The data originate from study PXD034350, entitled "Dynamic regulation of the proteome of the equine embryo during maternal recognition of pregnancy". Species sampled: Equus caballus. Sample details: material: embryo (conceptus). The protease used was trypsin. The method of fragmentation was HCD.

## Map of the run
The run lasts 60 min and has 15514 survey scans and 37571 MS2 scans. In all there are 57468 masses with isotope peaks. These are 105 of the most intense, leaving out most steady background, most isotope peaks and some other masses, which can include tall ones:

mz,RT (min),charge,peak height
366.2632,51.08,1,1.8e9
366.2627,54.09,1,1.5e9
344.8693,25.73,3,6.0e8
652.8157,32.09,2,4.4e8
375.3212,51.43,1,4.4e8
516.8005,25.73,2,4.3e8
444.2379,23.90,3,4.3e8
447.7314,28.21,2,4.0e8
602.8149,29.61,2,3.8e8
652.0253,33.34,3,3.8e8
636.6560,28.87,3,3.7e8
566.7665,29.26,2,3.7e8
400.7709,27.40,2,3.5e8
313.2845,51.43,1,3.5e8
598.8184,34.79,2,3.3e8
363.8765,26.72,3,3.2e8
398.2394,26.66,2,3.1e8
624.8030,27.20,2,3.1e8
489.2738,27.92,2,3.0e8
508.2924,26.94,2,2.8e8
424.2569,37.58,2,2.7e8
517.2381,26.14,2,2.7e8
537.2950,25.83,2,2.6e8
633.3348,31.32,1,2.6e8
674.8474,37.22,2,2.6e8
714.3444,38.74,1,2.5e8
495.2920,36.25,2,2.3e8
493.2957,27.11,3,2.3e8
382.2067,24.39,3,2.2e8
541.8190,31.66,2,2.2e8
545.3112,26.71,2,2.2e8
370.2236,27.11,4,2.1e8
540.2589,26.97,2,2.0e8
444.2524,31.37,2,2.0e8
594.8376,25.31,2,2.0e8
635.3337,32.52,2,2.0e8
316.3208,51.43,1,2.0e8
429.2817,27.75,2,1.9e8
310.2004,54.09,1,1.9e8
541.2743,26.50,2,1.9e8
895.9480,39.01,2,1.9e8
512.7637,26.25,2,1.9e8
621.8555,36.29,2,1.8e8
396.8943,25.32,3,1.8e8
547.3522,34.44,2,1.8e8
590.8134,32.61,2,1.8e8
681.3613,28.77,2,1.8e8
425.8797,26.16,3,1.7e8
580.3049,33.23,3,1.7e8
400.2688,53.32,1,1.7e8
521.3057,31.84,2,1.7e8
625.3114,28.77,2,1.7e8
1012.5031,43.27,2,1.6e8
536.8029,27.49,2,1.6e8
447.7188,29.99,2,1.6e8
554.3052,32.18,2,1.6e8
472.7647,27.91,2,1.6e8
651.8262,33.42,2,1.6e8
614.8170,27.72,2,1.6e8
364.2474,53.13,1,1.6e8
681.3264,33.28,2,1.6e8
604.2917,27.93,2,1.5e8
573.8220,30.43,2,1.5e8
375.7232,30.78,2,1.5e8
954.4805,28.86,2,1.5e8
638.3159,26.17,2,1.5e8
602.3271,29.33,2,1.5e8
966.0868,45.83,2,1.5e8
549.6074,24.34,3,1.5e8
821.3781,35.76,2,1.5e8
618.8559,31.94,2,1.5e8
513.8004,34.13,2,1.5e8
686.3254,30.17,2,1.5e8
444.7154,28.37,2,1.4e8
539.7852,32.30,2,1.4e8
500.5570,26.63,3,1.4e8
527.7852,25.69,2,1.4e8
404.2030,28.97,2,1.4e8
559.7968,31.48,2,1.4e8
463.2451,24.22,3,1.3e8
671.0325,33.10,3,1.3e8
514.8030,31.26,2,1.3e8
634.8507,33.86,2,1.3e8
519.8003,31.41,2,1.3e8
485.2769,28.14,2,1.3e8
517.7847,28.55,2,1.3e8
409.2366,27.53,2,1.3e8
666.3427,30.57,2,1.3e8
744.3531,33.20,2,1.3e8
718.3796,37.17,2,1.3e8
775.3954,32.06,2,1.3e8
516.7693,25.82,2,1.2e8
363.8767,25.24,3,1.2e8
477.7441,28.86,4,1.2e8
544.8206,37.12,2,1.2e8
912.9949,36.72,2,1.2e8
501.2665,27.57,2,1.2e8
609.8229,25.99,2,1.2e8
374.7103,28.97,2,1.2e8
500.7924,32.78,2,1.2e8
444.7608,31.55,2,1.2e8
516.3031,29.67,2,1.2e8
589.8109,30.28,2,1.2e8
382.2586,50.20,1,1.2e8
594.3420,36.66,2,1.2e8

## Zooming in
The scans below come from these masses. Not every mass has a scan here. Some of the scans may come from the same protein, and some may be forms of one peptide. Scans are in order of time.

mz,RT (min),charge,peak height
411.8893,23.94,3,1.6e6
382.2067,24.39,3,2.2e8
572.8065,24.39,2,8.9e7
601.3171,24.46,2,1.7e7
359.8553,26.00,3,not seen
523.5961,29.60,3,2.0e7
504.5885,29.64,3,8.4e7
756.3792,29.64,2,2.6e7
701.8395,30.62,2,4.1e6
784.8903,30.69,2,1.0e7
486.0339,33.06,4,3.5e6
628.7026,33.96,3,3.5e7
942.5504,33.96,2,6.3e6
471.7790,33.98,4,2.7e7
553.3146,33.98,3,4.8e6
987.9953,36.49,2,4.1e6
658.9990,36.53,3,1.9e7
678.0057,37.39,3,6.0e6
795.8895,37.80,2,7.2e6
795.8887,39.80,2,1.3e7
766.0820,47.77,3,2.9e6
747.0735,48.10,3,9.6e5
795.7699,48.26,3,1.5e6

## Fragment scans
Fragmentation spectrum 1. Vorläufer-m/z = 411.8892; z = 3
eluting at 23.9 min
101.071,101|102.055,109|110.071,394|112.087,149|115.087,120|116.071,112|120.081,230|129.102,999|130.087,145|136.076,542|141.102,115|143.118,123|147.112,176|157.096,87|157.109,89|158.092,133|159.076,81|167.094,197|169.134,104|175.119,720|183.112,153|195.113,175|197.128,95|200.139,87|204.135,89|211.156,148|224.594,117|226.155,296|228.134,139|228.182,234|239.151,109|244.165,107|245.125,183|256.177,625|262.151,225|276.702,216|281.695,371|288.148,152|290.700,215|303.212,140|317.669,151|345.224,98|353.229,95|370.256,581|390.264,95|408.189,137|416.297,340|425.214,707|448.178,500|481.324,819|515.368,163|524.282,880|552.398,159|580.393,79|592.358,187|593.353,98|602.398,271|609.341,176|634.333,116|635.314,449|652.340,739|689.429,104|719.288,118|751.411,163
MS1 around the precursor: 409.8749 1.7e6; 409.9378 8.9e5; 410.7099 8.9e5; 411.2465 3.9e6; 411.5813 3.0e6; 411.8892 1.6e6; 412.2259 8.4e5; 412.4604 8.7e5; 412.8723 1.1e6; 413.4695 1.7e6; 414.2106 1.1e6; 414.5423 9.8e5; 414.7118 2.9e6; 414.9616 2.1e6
Putative IDs:
* RMC(+57.02)PSSVLKR [99%]
Source protein: Amine oxidase (LOC100147151, F7CWC8)
Ions assigned: imm. R-NH3 = 112.087, y1-H2O+ = 157.109, y1-NH3+ = 158.092, y1+ = 175.119, y3-NH3++ = 200.139, b3++ = 224.594, b2+ = 288.148, y2+ = 303.212, y3+ = 416.297, b3+ = 448.178, y4+ = 515.368, y5+ = 602.398, y6+ = 689.429, b6+ = 719.288

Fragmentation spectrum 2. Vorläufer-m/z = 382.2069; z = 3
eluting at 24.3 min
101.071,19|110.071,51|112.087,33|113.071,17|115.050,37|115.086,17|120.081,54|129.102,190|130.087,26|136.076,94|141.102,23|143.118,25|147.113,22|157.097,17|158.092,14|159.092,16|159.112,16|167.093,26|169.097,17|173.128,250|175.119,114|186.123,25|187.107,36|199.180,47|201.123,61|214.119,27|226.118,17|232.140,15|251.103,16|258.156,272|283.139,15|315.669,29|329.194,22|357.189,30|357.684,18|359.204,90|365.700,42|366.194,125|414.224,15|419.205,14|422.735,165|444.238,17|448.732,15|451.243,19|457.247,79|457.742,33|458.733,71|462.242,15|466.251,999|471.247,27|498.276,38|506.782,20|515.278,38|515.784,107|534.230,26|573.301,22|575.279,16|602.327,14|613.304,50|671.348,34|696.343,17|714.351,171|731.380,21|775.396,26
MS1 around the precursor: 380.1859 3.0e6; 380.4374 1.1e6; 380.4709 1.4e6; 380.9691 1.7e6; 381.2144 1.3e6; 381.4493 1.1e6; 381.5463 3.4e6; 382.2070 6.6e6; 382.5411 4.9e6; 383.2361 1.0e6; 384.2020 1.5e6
Putative IDs:
* GGVSITDRPSR [99%]
Source protein: Amine oxidase (LOC100147151, F7CWC8)
Ions assigned: imm. R-NH3 = 112.087, b2+ = 115.050, internal GV-CO = 129.102, internal GV = 157.097, y1-NH3+ = 158.092, internal VS-CO = 159.112, internal VS-H2O = 169.097, internal SI-CO = 173.128, y1+ = 175.119, a3+ = 186.123, internal VS = 187.107, internal SI = 201.123, b3+ = 214.119, y4++ = 258.156, b4-H2O+ = 283.139, y5++ = 315.669, y6-H2O++ = 357.189, y3+ = 359.204, y6++ = 366.194, y7-NH3++ = 414.224, y7++ = 422.735, y8-H2O++ = 457.247, y8-NH3++ = 457.742, y8++ = 466.251, y4-NH3+ = 498.276, y9-H2O++ = 506.782, b6+ = 515.278, y9++ = 515.784, y5-NH3+ = 613.304, y6-NH3+ = 714.351, y6+ = 731.380

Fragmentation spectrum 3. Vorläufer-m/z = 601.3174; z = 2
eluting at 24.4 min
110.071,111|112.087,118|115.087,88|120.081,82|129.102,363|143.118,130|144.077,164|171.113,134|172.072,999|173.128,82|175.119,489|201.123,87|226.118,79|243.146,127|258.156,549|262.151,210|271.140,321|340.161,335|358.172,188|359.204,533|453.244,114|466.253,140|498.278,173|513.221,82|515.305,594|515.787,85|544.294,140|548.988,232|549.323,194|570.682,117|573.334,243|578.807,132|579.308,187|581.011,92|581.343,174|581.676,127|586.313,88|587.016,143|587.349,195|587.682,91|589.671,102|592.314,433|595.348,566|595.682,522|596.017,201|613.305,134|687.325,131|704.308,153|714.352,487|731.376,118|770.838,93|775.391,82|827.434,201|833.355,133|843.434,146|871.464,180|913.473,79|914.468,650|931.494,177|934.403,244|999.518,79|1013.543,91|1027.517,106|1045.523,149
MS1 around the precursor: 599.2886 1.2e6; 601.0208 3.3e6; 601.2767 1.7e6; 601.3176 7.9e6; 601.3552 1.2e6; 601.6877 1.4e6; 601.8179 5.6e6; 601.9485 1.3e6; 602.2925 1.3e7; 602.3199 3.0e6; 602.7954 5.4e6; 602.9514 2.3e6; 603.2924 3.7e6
Against scan 2, the neutral mass is about 57.02 Da heavier. Recurring here: scan 2's y1+, y3+, y6+, y8++ and y9++. Shifted by that mass: scan 2's b2+ to 172.072, b3+ to 271.140.
Putative IDs:
* (+57.02)-GGVSITDRPSR [90%]
Source protein: Amine oxidase (LOC100147151, F7CWC8)
Ions assigned: imm. R-NH3 = 112.087, a2+ = 144.077, b2+ = 172.072, internal SI-CO = 173.128, y1+ = 175.119, internal SI = 201.123, a3+ = 243.146, y2+ = 262.151, b3+ = 271.140, b4-H2O+ = 340.161, b4+ = 358.172, y3+ = 359.204, b5-H2O+ = 453.244, y8++ = 466.253, y4-NH3+ = 498.278, y4+ = 515.305, y9++ = 515.787, y10++ = 544.294, parent-H2O++ = 592.314, y5-NH3+ = 613.305, b7+ = 687.325, y6-NH3+ = 714.352, y6+ = 731.376, y7-NH3+ = 827.434, b8+ = 843.434, y8-NH3+ = 914.468, y8+ = 931.494, a10+ = 999.518, y9-NH3+ = 1013.543, b10+ = 1027.517

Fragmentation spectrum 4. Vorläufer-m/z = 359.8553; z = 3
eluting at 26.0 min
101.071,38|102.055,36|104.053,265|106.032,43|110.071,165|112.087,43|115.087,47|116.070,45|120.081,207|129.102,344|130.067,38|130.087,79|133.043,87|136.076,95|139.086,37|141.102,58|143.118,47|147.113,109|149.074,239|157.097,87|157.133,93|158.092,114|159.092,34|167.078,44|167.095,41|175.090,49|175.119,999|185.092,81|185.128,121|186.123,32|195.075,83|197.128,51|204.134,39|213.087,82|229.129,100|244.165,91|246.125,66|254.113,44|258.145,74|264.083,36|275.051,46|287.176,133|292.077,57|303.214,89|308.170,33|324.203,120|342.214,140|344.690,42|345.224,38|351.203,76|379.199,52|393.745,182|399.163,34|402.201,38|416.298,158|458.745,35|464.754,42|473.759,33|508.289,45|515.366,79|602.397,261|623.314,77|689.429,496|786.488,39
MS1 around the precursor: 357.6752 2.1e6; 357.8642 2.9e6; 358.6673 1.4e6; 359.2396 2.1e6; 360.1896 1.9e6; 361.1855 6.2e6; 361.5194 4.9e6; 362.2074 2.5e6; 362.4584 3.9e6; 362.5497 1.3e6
Relative to scan 1, the neutral mass is about 156.10 Da lighter. The peaks in common include that scan's y1+, y2+, y3+, y4+, y5+ and y6+. Moved by the same mass: that scan's b3+ to 292.077 (b2+ here).
Putative IDs:
* MC(+57.02)PSSVLKR [99%]
Source protein: Amine oxidase (LOC100147151, F7CWC8)
Ions assigned: imm. M = 104.053, imm. R-NH3 = 112.087, imm. C(cam) = 133.043, internal PS-CO = 157.097, y1-NH3+ = 158.092, y1+ = 175.119, internal PS = 185.092, a2+ = 264.083, b2+ = 292.077, y2+ = 303.214, y7++ = 393.745, y3+ = 416.298, y8-H2O++ = 464.754, y8++ = 473.759, y4+ = 515.366, y5+ = 602.397, y6+ = 689.429, y7+ = 786.488

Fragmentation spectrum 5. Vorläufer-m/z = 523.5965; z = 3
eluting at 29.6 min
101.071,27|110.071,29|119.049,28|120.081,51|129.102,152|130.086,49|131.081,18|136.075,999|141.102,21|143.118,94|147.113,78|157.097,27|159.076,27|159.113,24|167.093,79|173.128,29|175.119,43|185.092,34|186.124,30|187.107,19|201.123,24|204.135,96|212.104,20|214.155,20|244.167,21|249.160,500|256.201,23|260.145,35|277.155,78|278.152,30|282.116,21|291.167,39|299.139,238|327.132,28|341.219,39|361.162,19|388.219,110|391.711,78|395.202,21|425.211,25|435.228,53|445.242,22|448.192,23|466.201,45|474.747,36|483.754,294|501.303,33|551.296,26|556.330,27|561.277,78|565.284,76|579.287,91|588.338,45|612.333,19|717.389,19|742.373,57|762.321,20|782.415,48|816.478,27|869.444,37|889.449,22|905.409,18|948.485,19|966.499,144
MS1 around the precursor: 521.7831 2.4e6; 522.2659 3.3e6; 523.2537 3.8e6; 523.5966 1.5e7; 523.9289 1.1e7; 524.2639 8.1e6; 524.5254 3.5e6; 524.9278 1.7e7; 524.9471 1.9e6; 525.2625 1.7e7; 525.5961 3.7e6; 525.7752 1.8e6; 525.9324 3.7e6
Putative IDs:
* YIYYPSH(+57.02)SLPSGK [90%]
Source protein: Amine oxidase (LOC100147151, F7CWC8)
Ions assigned: imm. H = 110.071, y1-H2O+ = 129.102, y1-NH3+ = 130.086, imm. Y = 136.075, y1+ = 147.113, internal PS-CO = 157.097, internal SL-CO = 173.128, internal PS = 185.092, y2-H2O+ = 186.124, y2-NH3+ = 187.107, internal SL = 201.123, y2+ = 204.135, a2+ = 249.160, b2+ = 277.155, y3+ = 291.167, internal YY-CO = 299.139, internal YY = 327.132, y4+ = 388.219, y7++ = 391.711, internal H(+57.02)SL = 395.202, y8++ = 435.228, internal PSH(+57.02)S = 466.201, y9-H2O++ = 474.747, y9++ = 483.754, y5+ = 501.303, y10++ = 565.284, internal PSH(+57.02)SL = 579.287, y6+ = 588.338, y7+ = 782.415, y8+ = 869.444, y9-H2O+ = 948.485, y9+ = 966.499

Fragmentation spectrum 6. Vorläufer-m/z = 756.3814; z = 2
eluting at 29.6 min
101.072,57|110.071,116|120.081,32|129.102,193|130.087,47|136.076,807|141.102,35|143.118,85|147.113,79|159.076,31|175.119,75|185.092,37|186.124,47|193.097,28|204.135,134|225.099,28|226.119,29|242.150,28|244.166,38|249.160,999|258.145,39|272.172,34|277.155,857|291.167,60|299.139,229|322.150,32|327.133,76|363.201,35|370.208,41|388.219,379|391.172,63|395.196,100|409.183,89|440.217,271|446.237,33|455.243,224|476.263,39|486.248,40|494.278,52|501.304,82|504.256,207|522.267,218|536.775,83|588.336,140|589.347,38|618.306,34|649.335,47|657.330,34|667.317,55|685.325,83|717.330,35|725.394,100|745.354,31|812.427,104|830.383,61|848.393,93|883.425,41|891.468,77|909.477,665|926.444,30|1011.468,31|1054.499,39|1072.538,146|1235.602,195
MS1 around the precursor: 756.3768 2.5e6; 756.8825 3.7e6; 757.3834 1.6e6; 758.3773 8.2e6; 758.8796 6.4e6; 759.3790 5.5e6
Relative to scan 5, this peptide measures about 57.02 Da lighter. The peaks in common include that scan's b2+, y1+, y2+, y3+, y4+, y5+ and y6+. Moved by the same mass, divided by the ion's charge: scan 5's y7+ to 725.394, y7++ to 363.201, y8+ to 812.427, y9+ to 909.477, y9++ to 455.243.
Putative IDs:
* YIYYPSHSLPSGK [99%]
Source protein: Amine oxidase (LOC100147151, F7CWC8)
Ions assigned: imm. H = 110.071, y1-H2O+ = 129.102, y1-NH3+ = 130.087, imm. Y = 136.076, y1+ = 147.113, internal PS = 185.092, y2-H2O+ = 186.124, y2+ = 204.135, internal SH = 225.099, a2+ = 249.160, b2+ = 277.155, y3+ = 291.167, internal YY-CO = 299.139, internal PSH = 322.150, internal YY = 327.133, y7++ = 363.201, y4-H2O+ = 370.208, y4+ = 388.219, internal PSHS = 409.183, b3+ = 440.217, y9-H2O++ = 446.237, y9++ = 455.243, y5+ = 501.304, internal PSHSL = 522.267, y10++ = 536.775, y6+ = 588.336, y11++ = 618.306, y7+ = 725.394, y8+ = 812.427, y9-H2O+ = 891.468, y9+ = 909.477, y10+ = 1072.538, y11+ = 1235.602

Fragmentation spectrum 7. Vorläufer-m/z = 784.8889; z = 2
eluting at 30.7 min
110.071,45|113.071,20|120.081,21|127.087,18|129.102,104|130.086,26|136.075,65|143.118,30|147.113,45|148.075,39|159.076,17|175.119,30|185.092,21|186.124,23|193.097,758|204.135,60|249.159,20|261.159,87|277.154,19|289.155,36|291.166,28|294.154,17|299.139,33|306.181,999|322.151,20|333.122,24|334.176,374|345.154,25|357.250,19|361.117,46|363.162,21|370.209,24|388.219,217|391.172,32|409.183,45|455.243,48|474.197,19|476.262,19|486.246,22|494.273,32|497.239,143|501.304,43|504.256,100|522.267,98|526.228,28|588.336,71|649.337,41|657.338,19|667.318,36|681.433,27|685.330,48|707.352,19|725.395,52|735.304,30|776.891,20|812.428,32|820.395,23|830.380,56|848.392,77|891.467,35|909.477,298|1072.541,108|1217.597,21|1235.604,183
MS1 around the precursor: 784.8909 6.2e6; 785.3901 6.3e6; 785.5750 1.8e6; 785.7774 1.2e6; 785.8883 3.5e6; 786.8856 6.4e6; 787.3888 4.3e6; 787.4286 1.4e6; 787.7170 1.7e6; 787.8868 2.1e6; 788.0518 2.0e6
Same neutral mass as scan 5, in a different charge state. A modification may sit on another residue here, which would move the fragments between the two sites. The peaks in common include scan 5's y1+, y2+, y3+, y4+, y5+ and y6+.
Putative IDs:
* (+57.02)-YIYYPSHSLPSGK [70%]
Source protein: Amine oxidase (LOC100147151, F7CWC8), if the peptide is right
Ions assigned: imm. H = 110.071, y1-H2O+ = 129.102, y1-NH3+ = 130.086, imm. Y = 136.075, y1+ = 147.113, internal PS = 185.092, y2-H2O+ = 186.124, a1+ = 193.097, y2+ = 204.135, internal IY-CO = 249.159, internal IY = 277.154, y3+ = 291.166, a2+ = 306.181, internal PSH = 322.151, b2+ = 334.176, y4-H2O+ = 370.209, y4+ = 388.219, internal PSHS = 409.183, y9++ = 455.243, b3+ = 497.239, y5+ = 501.304, internal PSHSL = 522.267, y6+ = 588.336, y7+ = 725.395, y8+ = 812.428, y9-H2O+ = 891.467, y9+ = 909.477, y10+ = 1072.541, y11-H2O+ = 1217.597, y11+ = 1235.604

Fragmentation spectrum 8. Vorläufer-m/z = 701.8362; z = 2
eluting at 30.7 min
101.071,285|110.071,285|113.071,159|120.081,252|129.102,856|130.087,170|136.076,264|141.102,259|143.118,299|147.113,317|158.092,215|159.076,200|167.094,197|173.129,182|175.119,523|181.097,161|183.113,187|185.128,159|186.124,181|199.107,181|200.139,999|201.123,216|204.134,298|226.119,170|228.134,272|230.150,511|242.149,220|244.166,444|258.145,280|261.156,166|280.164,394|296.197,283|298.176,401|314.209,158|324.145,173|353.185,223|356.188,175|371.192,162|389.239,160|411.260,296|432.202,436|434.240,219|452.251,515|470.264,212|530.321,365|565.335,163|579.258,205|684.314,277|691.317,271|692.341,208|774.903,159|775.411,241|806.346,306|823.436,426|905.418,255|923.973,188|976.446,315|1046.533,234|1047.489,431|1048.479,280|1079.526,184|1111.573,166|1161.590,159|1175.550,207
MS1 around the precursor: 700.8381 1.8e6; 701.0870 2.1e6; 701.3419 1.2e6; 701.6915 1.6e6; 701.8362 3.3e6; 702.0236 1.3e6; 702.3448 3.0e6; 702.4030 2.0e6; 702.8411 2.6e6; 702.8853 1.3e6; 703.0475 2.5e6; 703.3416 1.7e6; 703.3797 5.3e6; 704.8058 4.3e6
Putative IDs:
* NIQAAVDQEAMGR [90%]
Source protein: Amine oxidase (LOC100147151, F7CWC8)
Ions assigned: imm. Q = 101.071, y1-NH3+ = 158.092, y1+ = 175.119, a2+ = 200.139, b2+ = 228.134, internal AAV = 242.149, b3+ = 356.188, y6+ = 691.317, y7+ = 806.346, y8+ = 905.418, y9+ = 976.446, y10+ = 1047.489, y11+ = 1175.550

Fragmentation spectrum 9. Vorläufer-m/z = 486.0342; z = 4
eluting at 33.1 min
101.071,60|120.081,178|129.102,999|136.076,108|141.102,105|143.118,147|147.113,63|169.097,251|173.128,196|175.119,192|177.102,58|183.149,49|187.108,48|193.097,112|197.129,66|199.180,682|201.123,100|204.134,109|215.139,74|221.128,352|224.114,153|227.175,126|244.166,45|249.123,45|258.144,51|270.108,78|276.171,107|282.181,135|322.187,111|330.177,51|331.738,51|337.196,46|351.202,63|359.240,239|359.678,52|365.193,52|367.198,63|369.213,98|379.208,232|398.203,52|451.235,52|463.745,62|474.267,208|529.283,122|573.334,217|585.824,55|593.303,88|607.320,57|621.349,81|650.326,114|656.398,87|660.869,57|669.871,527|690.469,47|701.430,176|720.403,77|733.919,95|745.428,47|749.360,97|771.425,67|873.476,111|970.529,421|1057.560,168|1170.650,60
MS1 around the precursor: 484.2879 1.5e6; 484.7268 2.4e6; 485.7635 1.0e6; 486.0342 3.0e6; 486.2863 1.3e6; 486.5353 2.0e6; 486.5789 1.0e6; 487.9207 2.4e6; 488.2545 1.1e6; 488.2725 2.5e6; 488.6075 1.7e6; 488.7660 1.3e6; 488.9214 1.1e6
Putative IDs:
* LITFKPALSPD(+57.02)KVDALR [90%]
Source protein: Amine oxidase (LOC100147151, F7CWC8)
Ions assigned: imm. F = 120.081, internal PA-CO = 141.102, internal PA = 169.097, internal LS-CO = 173.128, y1+ = 175.119, internal IT-H2O = 197.129, a2+ = 199.180, internal LS = 201.123, internal IT = 215.139, internal TF-CO = 221.128, b2+ = 227.175, internal TF = 249.123, internal PD(+57.02) = 270.108, internal FK = 276.171, internal PAL = 282.181, y3+ = 359.240, internal PALS = 369.213, internal PD(+57.02)K = 398.203, y4+ = 474.267, y9++ = 529.283, y5+ = 573.334, y10++ = 585.824, y11++ = 621.349, y12-H2O++ = 660.869, y12++ = 669.871, y6+ = 701.430, y13++ = 733.919, y7+ = 873.476, y8+ = 970.529, y9+ = 1057.560, y10+ = 1170.650

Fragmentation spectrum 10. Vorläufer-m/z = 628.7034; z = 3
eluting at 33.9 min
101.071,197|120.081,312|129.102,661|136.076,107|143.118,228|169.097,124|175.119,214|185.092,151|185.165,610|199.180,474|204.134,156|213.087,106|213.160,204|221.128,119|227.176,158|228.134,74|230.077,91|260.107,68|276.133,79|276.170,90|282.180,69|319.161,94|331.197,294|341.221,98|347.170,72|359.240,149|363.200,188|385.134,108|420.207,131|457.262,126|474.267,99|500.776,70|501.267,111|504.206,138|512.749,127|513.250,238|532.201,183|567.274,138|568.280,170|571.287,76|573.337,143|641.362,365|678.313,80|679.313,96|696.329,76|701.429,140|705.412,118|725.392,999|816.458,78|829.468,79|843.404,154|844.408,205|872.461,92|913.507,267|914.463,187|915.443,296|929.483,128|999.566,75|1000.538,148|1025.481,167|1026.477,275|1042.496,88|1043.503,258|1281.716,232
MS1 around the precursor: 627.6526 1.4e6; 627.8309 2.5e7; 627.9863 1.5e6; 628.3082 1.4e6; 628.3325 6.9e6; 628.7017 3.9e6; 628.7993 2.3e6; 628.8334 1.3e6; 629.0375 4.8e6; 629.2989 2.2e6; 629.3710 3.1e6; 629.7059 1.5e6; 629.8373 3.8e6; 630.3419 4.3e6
Against scan 9, this peptide measures about 57.02 Da lighter. The peaks in common include scan 9's b2+, y1+, y3+, y4+, y5+ and y6+. Moved by the same mass, divided by the ion's charge: that scan's y7+ to 816.458, y8+ to 913.507, y9+ to 1000.538, y9++ to 500.776, y12++ to 641.362.
Putative IDs:
* LITFKPALSPDKVDALR [99%]
Source protein: Amine oxidase (LOC100147151, F7CWC8)
Ions assigned: imm. F = 120.081, y1+ = 175.119, a2+ = 199.180, b2+ = 227.176, internal PAL = 282.180, y3+ = 359.240, y8++ = 457.262, y4+ = 474.267, y9++ = 500.776, y5+ = 573.337, y12++ = 641.362, y6+ = 701.429, y13++ = 705.412, y7+ = 816.458, y15++ = 829.468, y8+ = 913.507, y9+ = 1000.538, y12+ = 1281.716

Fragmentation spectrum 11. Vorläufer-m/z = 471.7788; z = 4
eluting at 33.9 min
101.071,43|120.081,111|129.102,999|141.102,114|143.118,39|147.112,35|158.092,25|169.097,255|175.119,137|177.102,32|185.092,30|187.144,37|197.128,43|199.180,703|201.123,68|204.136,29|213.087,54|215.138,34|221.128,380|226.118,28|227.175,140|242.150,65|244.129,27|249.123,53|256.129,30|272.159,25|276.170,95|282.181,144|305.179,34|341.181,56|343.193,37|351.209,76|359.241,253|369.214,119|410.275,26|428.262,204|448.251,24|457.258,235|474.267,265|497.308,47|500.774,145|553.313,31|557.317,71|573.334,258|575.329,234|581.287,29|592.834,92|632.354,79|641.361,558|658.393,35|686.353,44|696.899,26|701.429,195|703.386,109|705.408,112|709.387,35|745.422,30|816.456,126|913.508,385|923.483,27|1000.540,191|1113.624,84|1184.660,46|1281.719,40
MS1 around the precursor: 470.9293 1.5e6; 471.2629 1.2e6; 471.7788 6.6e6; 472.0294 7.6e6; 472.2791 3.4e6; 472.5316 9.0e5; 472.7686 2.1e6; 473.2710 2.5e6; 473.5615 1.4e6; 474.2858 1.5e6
The same neutral mass as scan 10, at another charge and at about the same time. Recurring here: scan 10's y7+, y8+, y8++, y9+, y9++, y12+, y12++ and y13++.
Putative IDs:
* LITFKPALSPDKVDALR [99%]
Source protein: Amine oxidase (LOC100147151, F7CWC8)
Ions assigned: imm. F = 120.081, internal PA-CO = 141.102, y1-NH3+ = 158.092, internal PA = 169.097, y1+ = 175.119, internal SP = 185.092, internal IT-CO = 187.144, internal IT-H2O = 197.128, a2+ = 199.180, internal LS = 201.123, internal PD = 213.087, internal IT = 215.138, internal TF-CO = 221.128, b2+ = 227.175, internal DK = 244.129, internal TF = 249.123, internal ALS = 272.159, internal FK = 276.170, internal PAL = 282.181, internal PDK = 341.181, y3+ = 359.241, internal PALS = 369.214, internal KPAL = 410.275, y8-H2O++ = 448.251, y8++ = 457.258, y4+ = 474.267, y9++ = 500.774, y15+++ = 553.313, y10++ = 557.317, y5+ = 573.334, y11++ = 592.834, y12-H2O++ = 632.354, y12++ = 641.361, y13-NH3++ = 696.899, y6+ = 701.429, y13++ = 705.408, y7+ = 816.456, y8+ = 913.508, y9+ = 1000.540, y10+ = 1113.624, y11+ = 1184.660, y12+ = 1281.719

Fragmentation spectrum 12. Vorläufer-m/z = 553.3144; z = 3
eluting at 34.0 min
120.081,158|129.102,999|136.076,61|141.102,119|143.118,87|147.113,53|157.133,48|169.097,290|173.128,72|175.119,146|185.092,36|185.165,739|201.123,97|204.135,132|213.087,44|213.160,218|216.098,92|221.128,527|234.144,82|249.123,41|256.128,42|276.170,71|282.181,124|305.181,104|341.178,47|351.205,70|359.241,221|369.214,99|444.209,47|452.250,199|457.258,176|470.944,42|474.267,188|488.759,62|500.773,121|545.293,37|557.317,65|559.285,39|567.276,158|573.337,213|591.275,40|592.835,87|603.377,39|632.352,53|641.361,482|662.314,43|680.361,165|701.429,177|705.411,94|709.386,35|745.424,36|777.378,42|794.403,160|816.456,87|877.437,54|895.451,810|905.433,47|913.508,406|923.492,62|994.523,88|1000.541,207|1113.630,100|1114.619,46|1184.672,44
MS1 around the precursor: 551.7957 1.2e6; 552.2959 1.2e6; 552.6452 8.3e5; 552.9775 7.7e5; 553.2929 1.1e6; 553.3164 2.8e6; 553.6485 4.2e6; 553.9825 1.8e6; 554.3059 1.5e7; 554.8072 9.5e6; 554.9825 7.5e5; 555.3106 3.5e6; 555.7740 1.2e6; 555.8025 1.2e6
Against scan 11, the neutral mass is about 226.16 Da lighter. The two peak together, so the shorter may have broken off the longer in the ion source. Shared peaks include that scan's y8+, y8++, y9+, y9++, y10+, y10++, y12++ and y13++.
Putative IDs:
* TFKPALSPDKVDALR [99%]
Source protein: Amine oxidase (LOC100147151, F7CWC8)
Ions assigned: imm. F = 120.081, y1+ = 175.119, a2+ = 221.128, b2+ = 249.123, internal PAL = 282.181, y3+ = 359.241, internal PALS = 369.214, y8++ = 457.258, b4+ = 474.267, y9++ = 500.773, y10++ = 557.317, y5+ = 573.337, b11++ = 592.835, y12-H2O++ = 632.352, y12++ = 641.361, y6+ = 701.429, y13++ = 705.411, b7+ = 745.424, y7+ = 816.456, y8+ = 913.508, y9+ = 1000.541, y10+ = 1113.630, b11+ = 1184.672

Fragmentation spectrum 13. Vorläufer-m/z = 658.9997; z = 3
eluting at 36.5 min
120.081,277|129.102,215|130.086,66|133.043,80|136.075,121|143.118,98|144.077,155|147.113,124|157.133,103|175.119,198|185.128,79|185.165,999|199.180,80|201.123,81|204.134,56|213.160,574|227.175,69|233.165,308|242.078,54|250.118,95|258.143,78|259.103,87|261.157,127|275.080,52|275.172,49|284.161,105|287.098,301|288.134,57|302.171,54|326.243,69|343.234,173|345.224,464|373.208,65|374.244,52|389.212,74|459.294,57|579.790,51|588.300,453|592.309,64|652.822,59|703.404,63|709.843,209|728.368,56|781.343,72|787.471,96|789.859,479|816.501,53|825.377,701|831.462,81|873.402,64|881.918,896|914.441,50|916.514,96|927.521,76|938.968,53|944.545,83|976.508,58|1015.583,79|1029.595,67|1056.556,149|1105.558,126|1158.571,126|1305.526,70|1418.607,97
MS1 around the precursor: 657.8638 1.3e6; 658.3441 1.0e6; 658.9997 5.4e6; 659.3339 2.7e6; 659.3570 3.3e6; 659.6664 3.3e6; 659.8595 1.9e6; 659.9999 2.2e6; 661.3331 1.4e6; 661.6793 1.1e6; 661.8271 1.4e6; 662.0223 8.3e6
Putative IDs:
* VILAC(+57.02)NEPFWERDGIR [99%]
Source protein: Amine oxidase (LOC100147151, F7CWC8)
Ions assigned: imm. F = 120.081, imm. C(cam) = 133.043, internal LA-CO = 157.133, y1+ = 175.119, internal LA = 185.128, a2+ = 185.165, internal IL-CO = 199.180, b2+ = 213.160, internal IL = 227.175, internal C(+57.02)N = 275.080, b3+ = 326.243, y3+ = 345.224, y9-NH3++ = 579.790, y9++ = 588.300, y10++ = 652.822, y11++ = 709.843, y6-NH3+ = 728.368, y12-NH3++ = 781.343, y12++ = 789.859, y13++ = 825.377, y14-NH3++ = 873.402, y14++ = 881.918, y7-NH3+ = 914.441, y9-NH3+ = 1158.571
Probable co-eluting peptide: TSIAIDTIINQK, charge 2, m/z 658.87; its peaks: y1+ = 147.113, y2+ = 275.172, b3+ = 302.171, b4+ = 373.208, y3+ = 389.212, y8+ = 944.545, y9+ = 1015.583

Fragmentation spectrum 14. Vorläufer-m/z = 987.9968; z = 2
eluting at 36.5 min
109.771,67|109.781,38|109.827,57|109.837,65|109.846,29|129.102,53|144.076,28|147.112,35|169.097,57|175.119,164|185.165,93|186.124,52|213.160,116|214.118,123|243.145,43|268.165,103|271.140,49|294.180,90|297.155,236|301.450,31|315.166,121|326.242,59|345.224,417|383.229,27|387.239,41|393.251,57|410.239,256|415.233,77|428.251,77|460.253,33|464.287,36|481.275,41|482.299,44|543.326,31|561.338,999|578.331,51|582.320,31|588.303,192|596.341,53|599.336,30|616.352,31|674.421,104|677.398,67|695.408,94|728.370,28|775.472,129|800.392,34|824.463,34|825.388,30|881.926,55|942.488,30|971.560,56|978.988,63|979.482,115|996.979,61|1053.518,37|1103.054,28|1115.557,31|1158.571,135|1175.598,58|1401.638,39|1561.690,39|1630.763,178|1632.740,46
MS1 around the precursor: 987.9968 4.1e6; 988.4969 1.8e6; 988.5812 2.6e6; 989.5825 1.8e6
Same neutral mass as scan 13, in a different charge state and at about the same time. Shared peaks include scan 13's b2+, b3+, y1+, y3+, y9++, y13++ and y14++.
Putative IDs:
* VILAC(+57.02)NEPFWERDGIR [90%]
Source protein: Amine oxidase (LOC100147151, F7CWC8)
Ions assigned: y1+ = 175.119, a2+ = 185.165, b2+ = 213.160, b3+ = 326.242, y3+ = 345.224, y4+ = 460.253, y9++ = 588.303, y5-NH3+ = 599.336, y5+ = 616.352, y6-NH3+ = 728.370, b7+ = 800.392, y13++ = 825.388, y14++ = 881.926, parent-H2O++ = 978.988, parent-NH3++ = 979.482, y9-NH3+ = 1158.571, y9+ = 1175.598, y11-NH3+ = 1401.638, y12-NH3+ = 1561.690, b13+ = 1630.763, y13-NH3+ = 1632.740

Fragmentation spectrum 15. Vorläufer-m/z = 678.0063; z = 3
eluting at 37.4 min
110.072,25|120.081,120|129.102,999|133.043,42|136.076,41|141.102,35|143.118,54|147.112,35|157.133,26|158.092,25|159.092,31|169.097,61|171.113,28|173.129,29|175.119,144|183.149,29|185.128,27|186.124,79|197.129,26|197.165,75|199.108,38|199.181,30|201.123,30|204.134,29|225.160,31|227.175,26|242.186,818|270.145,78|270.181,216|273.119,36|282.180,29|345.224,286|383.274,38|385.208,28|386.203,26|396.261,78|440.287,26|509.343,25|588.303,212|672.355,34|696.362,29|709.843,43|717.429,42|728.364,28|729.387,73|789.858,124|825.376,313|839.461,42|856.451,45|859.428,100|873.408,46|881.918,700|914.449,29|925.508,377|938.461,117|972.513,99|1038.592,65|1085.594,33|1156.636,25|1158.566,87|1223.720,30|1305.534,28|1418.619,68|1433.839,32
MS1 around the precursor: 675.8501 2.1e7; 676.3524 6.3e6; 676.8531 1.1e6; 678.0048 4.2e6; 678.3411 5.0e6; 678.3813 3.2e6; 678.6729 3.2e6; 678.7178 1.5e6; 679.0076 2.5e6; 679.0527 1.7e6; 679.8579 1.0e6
Relative to scan 14, this peptide measures about 57.02 Da heavier. Recurring here: that scan's y1+, y3+, y9++, y13++ and y14++. Shifted by that mass: scan 14's b2+ to 270.181.
Putative IDs:
* (+57.02)-VILAC(+57.02)NEPFWERDGIR [85%]
Source protein: Amine oxidase (LOC100147151, F7CWC8)
Ions assigned: imm. F = 120.081, a1+ = 129.102, imm. C(cam) = 133.043, internal GI-CO = 143.118, internal LA-CO = 157.133, y1-NH3+ = 158.092, imm. W = 159.092, internal GI = 171.113, y1+ = 175.119, internal LA = 185.128, internal IL-CO = 199.181, internal IL = 227.175, a2+ = 242.186, b2+ = 270.181, y3+ = 345.224, y9++ = 588.303, y11++ = 709.843, y12++ = 789.858, y13++ = 825.376, y14-NH3++ = 873.408, y14++ = 881.918, y7-NH3+ = 914.449, y15++ = 938.461, y9-NH3+ = 1158.566

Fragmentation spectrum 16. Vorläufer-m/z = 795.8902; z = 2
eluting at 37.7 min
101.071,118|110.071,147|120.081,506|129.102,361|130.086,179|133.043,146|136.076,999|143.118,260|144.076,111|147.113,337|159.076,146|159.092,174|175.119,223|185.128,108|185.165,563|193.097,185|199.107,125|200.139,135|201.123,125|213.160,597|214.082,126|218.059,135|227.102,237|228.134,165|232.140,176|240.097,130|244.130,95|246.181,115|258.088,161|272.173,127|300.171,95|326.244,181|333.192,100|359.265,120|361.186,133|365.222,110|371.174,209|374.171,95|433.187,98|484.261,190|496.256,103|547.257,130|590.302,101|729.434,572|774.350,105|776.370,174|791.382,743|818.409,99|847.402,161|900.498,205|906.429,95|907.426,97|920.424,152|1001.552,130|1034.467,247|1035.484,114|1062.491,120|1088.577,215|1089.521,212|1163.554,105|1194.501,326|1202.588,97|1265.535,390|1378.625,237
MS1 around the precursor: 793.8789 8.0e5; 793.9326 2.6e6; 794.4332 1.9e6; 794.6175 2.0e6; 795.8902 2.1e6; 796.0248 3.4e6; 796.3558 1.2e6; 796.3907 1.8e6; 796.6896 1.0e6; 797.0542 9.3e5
Compared with scan 13, the neutral mass is about 384.21 Da lighter. The peaks in common include that scan's b2+, b3+ and y1+.
Putative IDs:
* VILAC(+57.02)NEPFWE(+57.02)R [75%]
Source protein: Amine oxidase (LOC100147151, F7CWC8), if the peptide is right
Ions assigned: imm. F = 120.081, imm. C(cam) = 133.043, imm. W = 159.092, y1+ = 175.119, a2+ = 185.165, b2+ = 213.160, b3+ = 326.244, y2+ = 361.186, internal EPF = 374.171, y3+ = 547.257, y5-NH3+ = 774.350, y5+ = 791.382, y6+ = 920.424, y7+ = 1034.467, y8+ = 1194.501, y9+ = 1265.535, y10+ = 1378.625

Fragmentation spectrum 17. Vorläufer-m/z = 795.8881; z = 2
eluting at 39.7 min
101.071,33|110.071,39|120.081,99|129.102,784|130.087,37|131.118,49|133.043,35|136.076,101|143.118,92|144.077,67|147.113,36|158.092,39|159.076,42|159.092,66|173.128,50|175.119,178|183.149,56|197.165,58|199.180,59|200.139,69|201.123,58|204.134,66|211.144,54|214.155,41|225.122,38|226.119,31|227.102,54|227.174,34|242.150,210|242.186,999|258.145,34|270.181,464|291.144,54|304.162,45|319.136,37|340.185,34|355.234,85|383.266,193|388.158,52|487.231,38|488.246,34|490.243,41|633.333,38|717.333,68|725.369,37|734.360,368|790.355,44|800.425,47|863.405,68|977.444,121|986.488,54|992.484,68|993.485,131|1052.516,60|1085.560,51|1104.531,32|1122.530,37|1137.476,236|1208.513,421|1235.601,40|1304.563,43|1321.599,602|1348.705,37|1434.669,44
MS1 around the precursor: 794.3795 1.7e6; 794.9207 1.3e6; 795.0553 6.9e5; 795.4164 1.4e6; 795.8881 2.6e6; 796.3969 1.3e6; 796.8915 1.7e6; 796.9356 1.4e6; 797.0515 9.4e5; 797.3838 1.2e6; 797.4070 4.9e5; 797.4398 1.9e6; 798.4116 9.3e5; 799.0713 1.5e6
Putative IDs:
* (+57.02)-VILAC(+57.02)NEPFWER [80%]
Source protein: Amine oxidase (LOC100147151, F7CWC8), if the peptide is right
Ions assigned: imm. F = 120.081, a1+ = 129.102, imm. C(cam) = 133.043, y1-NH3+ = 158.092, imm. W = 159.092, y1+ = 175.119, internal IL-CO = 199.180, internal EP = 227.102, internal IL = 227.174, a2+ = 242.186, b2+ = 270.181, y2+ = 304.162, b3+ = 383.266, y3+ = 490.243, y5-NH3+ = 717.333, y5+ = 734.360, y6+ = 863.405, y7+ = 977.444, y8+ = 1137.476, y9+ = 1208.513, y10-NH3+ = 1304.563, y10+ = 1321.599, y11+ = 1434.669

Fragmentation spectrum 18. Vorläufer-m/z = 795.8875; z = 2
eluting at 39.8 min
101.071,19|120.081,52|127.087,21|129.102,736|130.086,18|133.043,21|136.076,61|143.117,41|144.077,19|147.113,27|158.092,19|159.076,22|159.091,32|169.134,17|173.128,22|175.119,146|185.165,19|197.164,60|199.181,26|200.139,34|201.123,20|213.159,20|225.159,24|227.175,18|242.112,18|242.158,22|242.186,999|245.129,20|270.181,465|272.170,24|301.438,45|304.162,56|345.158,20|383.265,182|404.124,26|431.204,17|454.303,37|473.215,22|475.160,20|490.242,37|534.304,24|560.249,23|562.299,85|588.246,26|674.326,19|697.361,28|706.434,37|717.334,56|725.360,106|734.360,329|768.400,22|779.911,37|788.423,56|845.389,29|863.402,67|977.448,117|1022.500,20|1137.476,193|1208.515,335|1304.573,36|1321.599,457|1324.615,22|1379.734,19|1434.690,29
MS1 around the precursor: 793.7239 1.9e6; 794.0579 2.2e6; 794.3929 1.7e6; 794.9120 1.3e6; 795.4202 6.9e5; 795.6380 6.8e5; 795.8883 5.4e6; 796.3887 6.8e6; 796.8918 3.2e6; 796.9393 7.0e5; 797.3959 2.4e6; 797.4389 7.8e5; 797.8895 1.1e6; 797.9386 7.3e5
Putative IDs:
* (+57.02)-VILAC(+57.02)NEPFWER [85%]
Source protein: Amine oxidase (LOC100147151, F7CWC8)
Ions assigned: imm. F = 120.081, a1+ = 129.102, imm. C(cam) = 133.043, y1-NH3+ = 158.092, imm. W = 159.091, y1+ = 175.119, internal IL-CO = 199.181, internal IL = 227.175, a2+ = 242.186, internal PF = 245.129, b2+ = 270.181, y2+ = 304.162, internal LAC(+57.02) = 345.158, b3+ = 383.265, internal C(+57.02)NE = 404.124, b4+ = 454.303, y3-NH3+ = 473.215, internal AC(+57.02)NE = 475.160, y3+ = 490.242, internal EPFW = 560.249, y5-NH3+ = 717.334, y5+ = 734.360, y6-H2O+ = 845.389, y6+ = 863.402, y7+ = 977.448, y8+ = 1137.476, y9+ = 1208.515, y10-NH3+ = 1304.573, y10+ = 1321.599, y11+ = 1434.690

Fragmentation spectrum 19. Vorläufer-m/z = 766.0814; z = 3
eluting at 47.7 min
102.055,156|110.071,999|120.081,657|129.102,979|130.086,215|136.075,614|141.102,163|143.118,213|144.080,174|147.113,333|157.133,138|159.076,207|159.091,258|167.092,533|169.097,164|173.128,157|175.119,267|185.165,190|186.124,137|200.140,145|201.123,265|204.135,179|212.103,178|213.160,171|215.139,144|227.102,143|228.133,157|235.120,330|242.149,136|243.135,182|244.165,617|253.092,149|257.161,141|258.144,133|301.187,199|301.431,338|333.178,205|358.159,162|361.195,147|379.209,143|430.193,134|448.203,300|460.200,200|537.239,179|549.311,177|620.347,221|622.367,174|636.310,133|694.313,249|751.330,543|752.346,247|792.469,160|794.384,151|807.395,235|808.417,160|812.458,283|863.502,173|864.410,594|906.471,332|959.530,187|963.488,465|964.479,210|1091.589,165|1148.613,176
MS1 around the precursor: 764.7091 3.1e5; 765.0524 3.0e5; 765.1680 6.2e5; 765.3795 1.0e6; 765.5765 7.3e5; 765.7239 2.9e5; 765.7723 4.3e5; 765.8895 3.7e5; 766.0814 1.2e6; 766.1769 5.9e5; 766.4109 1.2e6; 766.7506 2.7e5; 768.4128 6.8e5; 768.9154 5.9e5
Putative IDs:
* H(+57.02)DQVVDIVLEDLAAVHQIPK [25%]
* HD(+57.02)QVVDIVLEDLAAVHQIPK [15%]
* (+57.02)-HDQVVDIVLEDLAAVHQIPK [5%]
The fragments leave the site open.
Source protein: Amine oxidase (LOC100147151, F7CWC8), if the peptide is right
Ions assigned under the best match: imm. E = 102.055, imm. H = 110.071, y1-H2O+ = 129.102, y1-NH3+ = 130.086, y1+ = 147.113, a1+ = 167.092, internal AAV = 242.149, y2+ = 244.165, internal LED = 358.159, internal HQI = 379.209, b4+ = 537.239, y5+ = 622.367, b5+ = 636.310, b6+ = 751.330, y7+ = 792.469, y8+ = 863.502, b7+ = 864.410, b16++ = 906.471, b8+ = 963.488, parent++ = 1148.613

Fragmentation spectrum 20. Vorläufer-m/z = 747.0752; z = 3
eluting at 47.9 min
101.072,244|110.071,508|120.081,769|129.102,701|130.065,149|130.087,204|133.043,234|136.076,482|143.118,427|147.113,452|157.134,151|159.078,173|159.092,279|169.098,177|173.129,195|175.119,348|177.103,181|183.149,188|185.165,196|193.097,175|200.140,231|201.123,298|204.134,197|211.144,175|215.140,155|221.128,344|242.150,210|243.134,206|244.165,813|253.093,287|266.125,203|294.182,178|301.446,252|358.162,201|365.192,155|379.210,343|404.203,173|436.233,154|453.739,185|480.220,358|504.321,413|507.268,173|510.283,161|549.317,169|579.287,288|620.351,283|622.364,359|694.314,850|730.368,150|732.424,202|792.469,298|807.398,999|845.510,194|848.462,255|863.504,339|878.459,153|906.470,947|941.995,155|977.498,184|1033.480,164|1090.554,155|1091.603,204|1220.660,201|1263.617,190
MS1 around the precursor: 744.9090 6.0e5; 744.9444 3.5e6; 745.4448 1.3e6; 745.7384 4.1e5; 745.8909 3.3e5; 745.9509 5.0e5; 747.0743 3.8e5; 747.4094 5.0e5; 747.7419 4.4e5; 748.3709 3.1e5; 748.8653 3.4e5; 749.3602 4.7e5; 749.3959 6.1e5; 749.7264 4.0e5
Putative IDs:
* HDQVVDIVLEDLAAVHQIPK [99%]
Source protein: Amine oxidase (LOC100147151, F7CWC8)
Ions assigned: imm. Q = 101.072, imm. H = 110.071, y1-H2O+ = 129.102, y1-NH3+ = 130.087, y1+ = 147.113, internal IP-CO = 183.149, internal IP = 211.144, internal LE-CO = 215.140, internal QI = 242.150, internal LE = 243.134, y2+ = 244.165, b2+ = 253.093, internal HQ = 266.125, internal LED = 358.162, internal VHQ = 365.192, internal HQI = 379.210, b7++ = 404.203, internal AVHQ = 436.233, b8++ = 453.739, b4+ = 480.220, b9++ = 510.283, b5+ = 579.287, y5+ = 622.364, b6+ = 694.314, y7+ = 792.469, b7+ = 807.398, y8+ = 863.504, b8+ = 906.470, b17++ = 941.995, y10+ = 1091.603, y11+ = 1220.660, b11+ = 1263.617

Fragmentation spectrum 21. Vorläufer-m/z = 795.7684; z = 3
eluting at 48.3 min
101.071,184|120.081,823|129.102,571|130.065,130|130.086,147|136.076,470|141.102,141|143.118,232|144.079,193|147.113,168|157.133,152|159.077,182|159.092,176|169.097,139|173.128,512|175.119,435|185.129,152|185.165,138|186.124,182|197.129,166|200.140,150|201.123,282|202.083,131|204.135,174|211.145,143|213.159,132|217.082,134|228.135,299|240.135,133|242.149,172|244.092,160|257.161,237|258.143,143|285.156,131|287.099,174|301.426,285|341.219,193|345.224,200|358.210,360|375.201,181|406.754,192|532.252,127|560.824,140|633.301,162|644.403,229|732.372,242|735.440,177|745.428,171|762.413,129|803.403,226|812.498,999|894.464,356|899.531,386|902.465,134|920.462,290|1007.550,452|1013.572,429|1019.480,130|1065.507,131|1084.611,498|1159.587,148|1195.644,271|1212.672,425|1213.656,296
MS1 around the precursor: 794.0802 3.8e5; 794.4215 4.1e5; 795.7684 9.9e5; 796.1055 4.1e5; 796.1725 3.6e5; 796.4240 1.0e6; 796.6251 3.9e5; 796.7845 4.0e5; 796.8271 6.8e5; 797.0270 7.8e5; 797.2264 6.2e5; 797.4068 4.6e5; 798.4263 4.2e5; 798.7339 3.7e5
Putative IDs:
* SIDNGVFVQLVQANSPASLVGLR selected as M+1 [80%]
* SIDN(+0.98)GVFVQLVQANSPASLVGLR [10%]
Either deamidation, or the instrument picked a heavier isotope.
Source protein: Syndecan binding protein (SDCBP, A0A9L0T830)
Ions assigned under the best match: imm. Q = 101.071, imm. F = 120.081, a2+ = 173.128, y1+ = 175.119, b2+ = 201.123, internal DNG = 287.099, internal VQL = 341.219, y3+ = 345.224, internal FVQ = 375.201, y8++ = 406.754, y6+ = 644.403, y8+ = 812.498, y9+ = 899.531, y10+ = 1013.572, y11+ = 1084.611, y12-NH3+ = 1195.644, y12+ = 1212.672

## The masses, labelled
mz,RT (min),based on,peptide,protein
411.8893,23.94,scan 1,RMC(+57.02)PSSVLKR,Amine oxidase (F7CWC8)
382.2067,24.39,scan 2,GGVSITDRPSR,Amine oxidase (F7CWC8)
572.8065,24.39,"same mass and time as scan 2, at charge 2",GGVSITDRPSR,Amine oxidase (F7CWC8)
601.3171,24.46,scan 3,(+57.02)-GGVSITDRPSR,Amine oxidase (F7CWC8)
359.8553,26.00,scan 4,MC(+57.02)PSSVLKR,Amine oxidase (F7CWC8)
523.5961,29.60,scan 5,YIYYPSH(+57.02)SLPSGK,Amine oxidase (F7CWC8)
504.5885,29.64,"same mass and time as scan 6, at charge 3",YIYYPSHSLPSGK,Amine oxidase (F7CWC8)
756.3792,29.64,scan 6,YIYYPSHSLPSGK,Amine oxidase (F7CWC8)
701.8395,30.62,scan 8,NIQAAVDQEAMGR,Amine oxidase (F7CWC8)
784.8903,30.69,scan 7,(+57.02)-YIYYPSHSLPSGK (uncertain),"Amine oxidase (F7CWC8), if the peptide is right"
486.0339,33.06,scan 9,LITFKPALSPD(+57.02)KVDALR,Amine oxidase (F7CWC8)
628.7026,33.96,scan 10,LITFKPALSPDKVDALR,Amine oxidase (F7CWC8)
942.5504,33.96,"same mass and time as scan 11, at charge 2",LITFKPALSPDKVDALR,Amine oxidase (F7CWC8)
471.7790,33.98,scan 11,LITFKPALSPDKVDALR,Amine oxidase (F7CWC8)
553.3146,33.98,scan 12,TFKPALSPDKVDALR,Amine oxidase (F7CWC8)
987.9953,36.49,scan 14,VILAC(+57.02)NEPFWERDGIR,Amine oxidase (F7CWC8)
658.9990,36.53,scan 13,VILAC(+57.02)NEPFWERDGIR,Amine oxidase (F7CWC8)
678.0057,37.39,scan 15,(+57.02)-VILAC(+57.02)NEPFWERDGIR,Amine oxidase (F7CWC8)
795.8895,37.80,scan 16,VILAC(+57.02)NEPFWE(+57.02)R (uncertain),"Amine oxidase (F7CWC8), if the peptide is right"
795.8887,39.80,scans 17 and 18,(+57.02)-VILAC(+57.02)NEPFWER,Amine oxidase (F7CWC8)
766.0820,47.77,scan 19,H(+57.02)DQVVDIVLEDLAAVHQIPK (only a guess),"Amine oxidase (F7CWC8), if the peptide is right"
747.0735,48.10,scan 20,HDQVVDIVLEDLAAVHQIPK,Amine oxidase (F7CWC8)
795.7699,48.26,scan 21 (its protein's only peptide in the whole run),SIDNGVFVQLVQANSPASLVGLR selected as M+1 (uncertain),SDCBP (rests on one peptide)

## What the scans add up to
- Scans 1, 2, 3, 4, 5, 6, 8, 9, 10, 11, 12, 13, 14, 15, 18 and 20: 10 peptides of Amine oxidase (LOC100147151, F7CWC8). These scans cover residues 328-344, 354-393, 414-433, 438-447 and 507-519 of its 530 residues. Scans 7, 16, 17 and 19 may belong here too.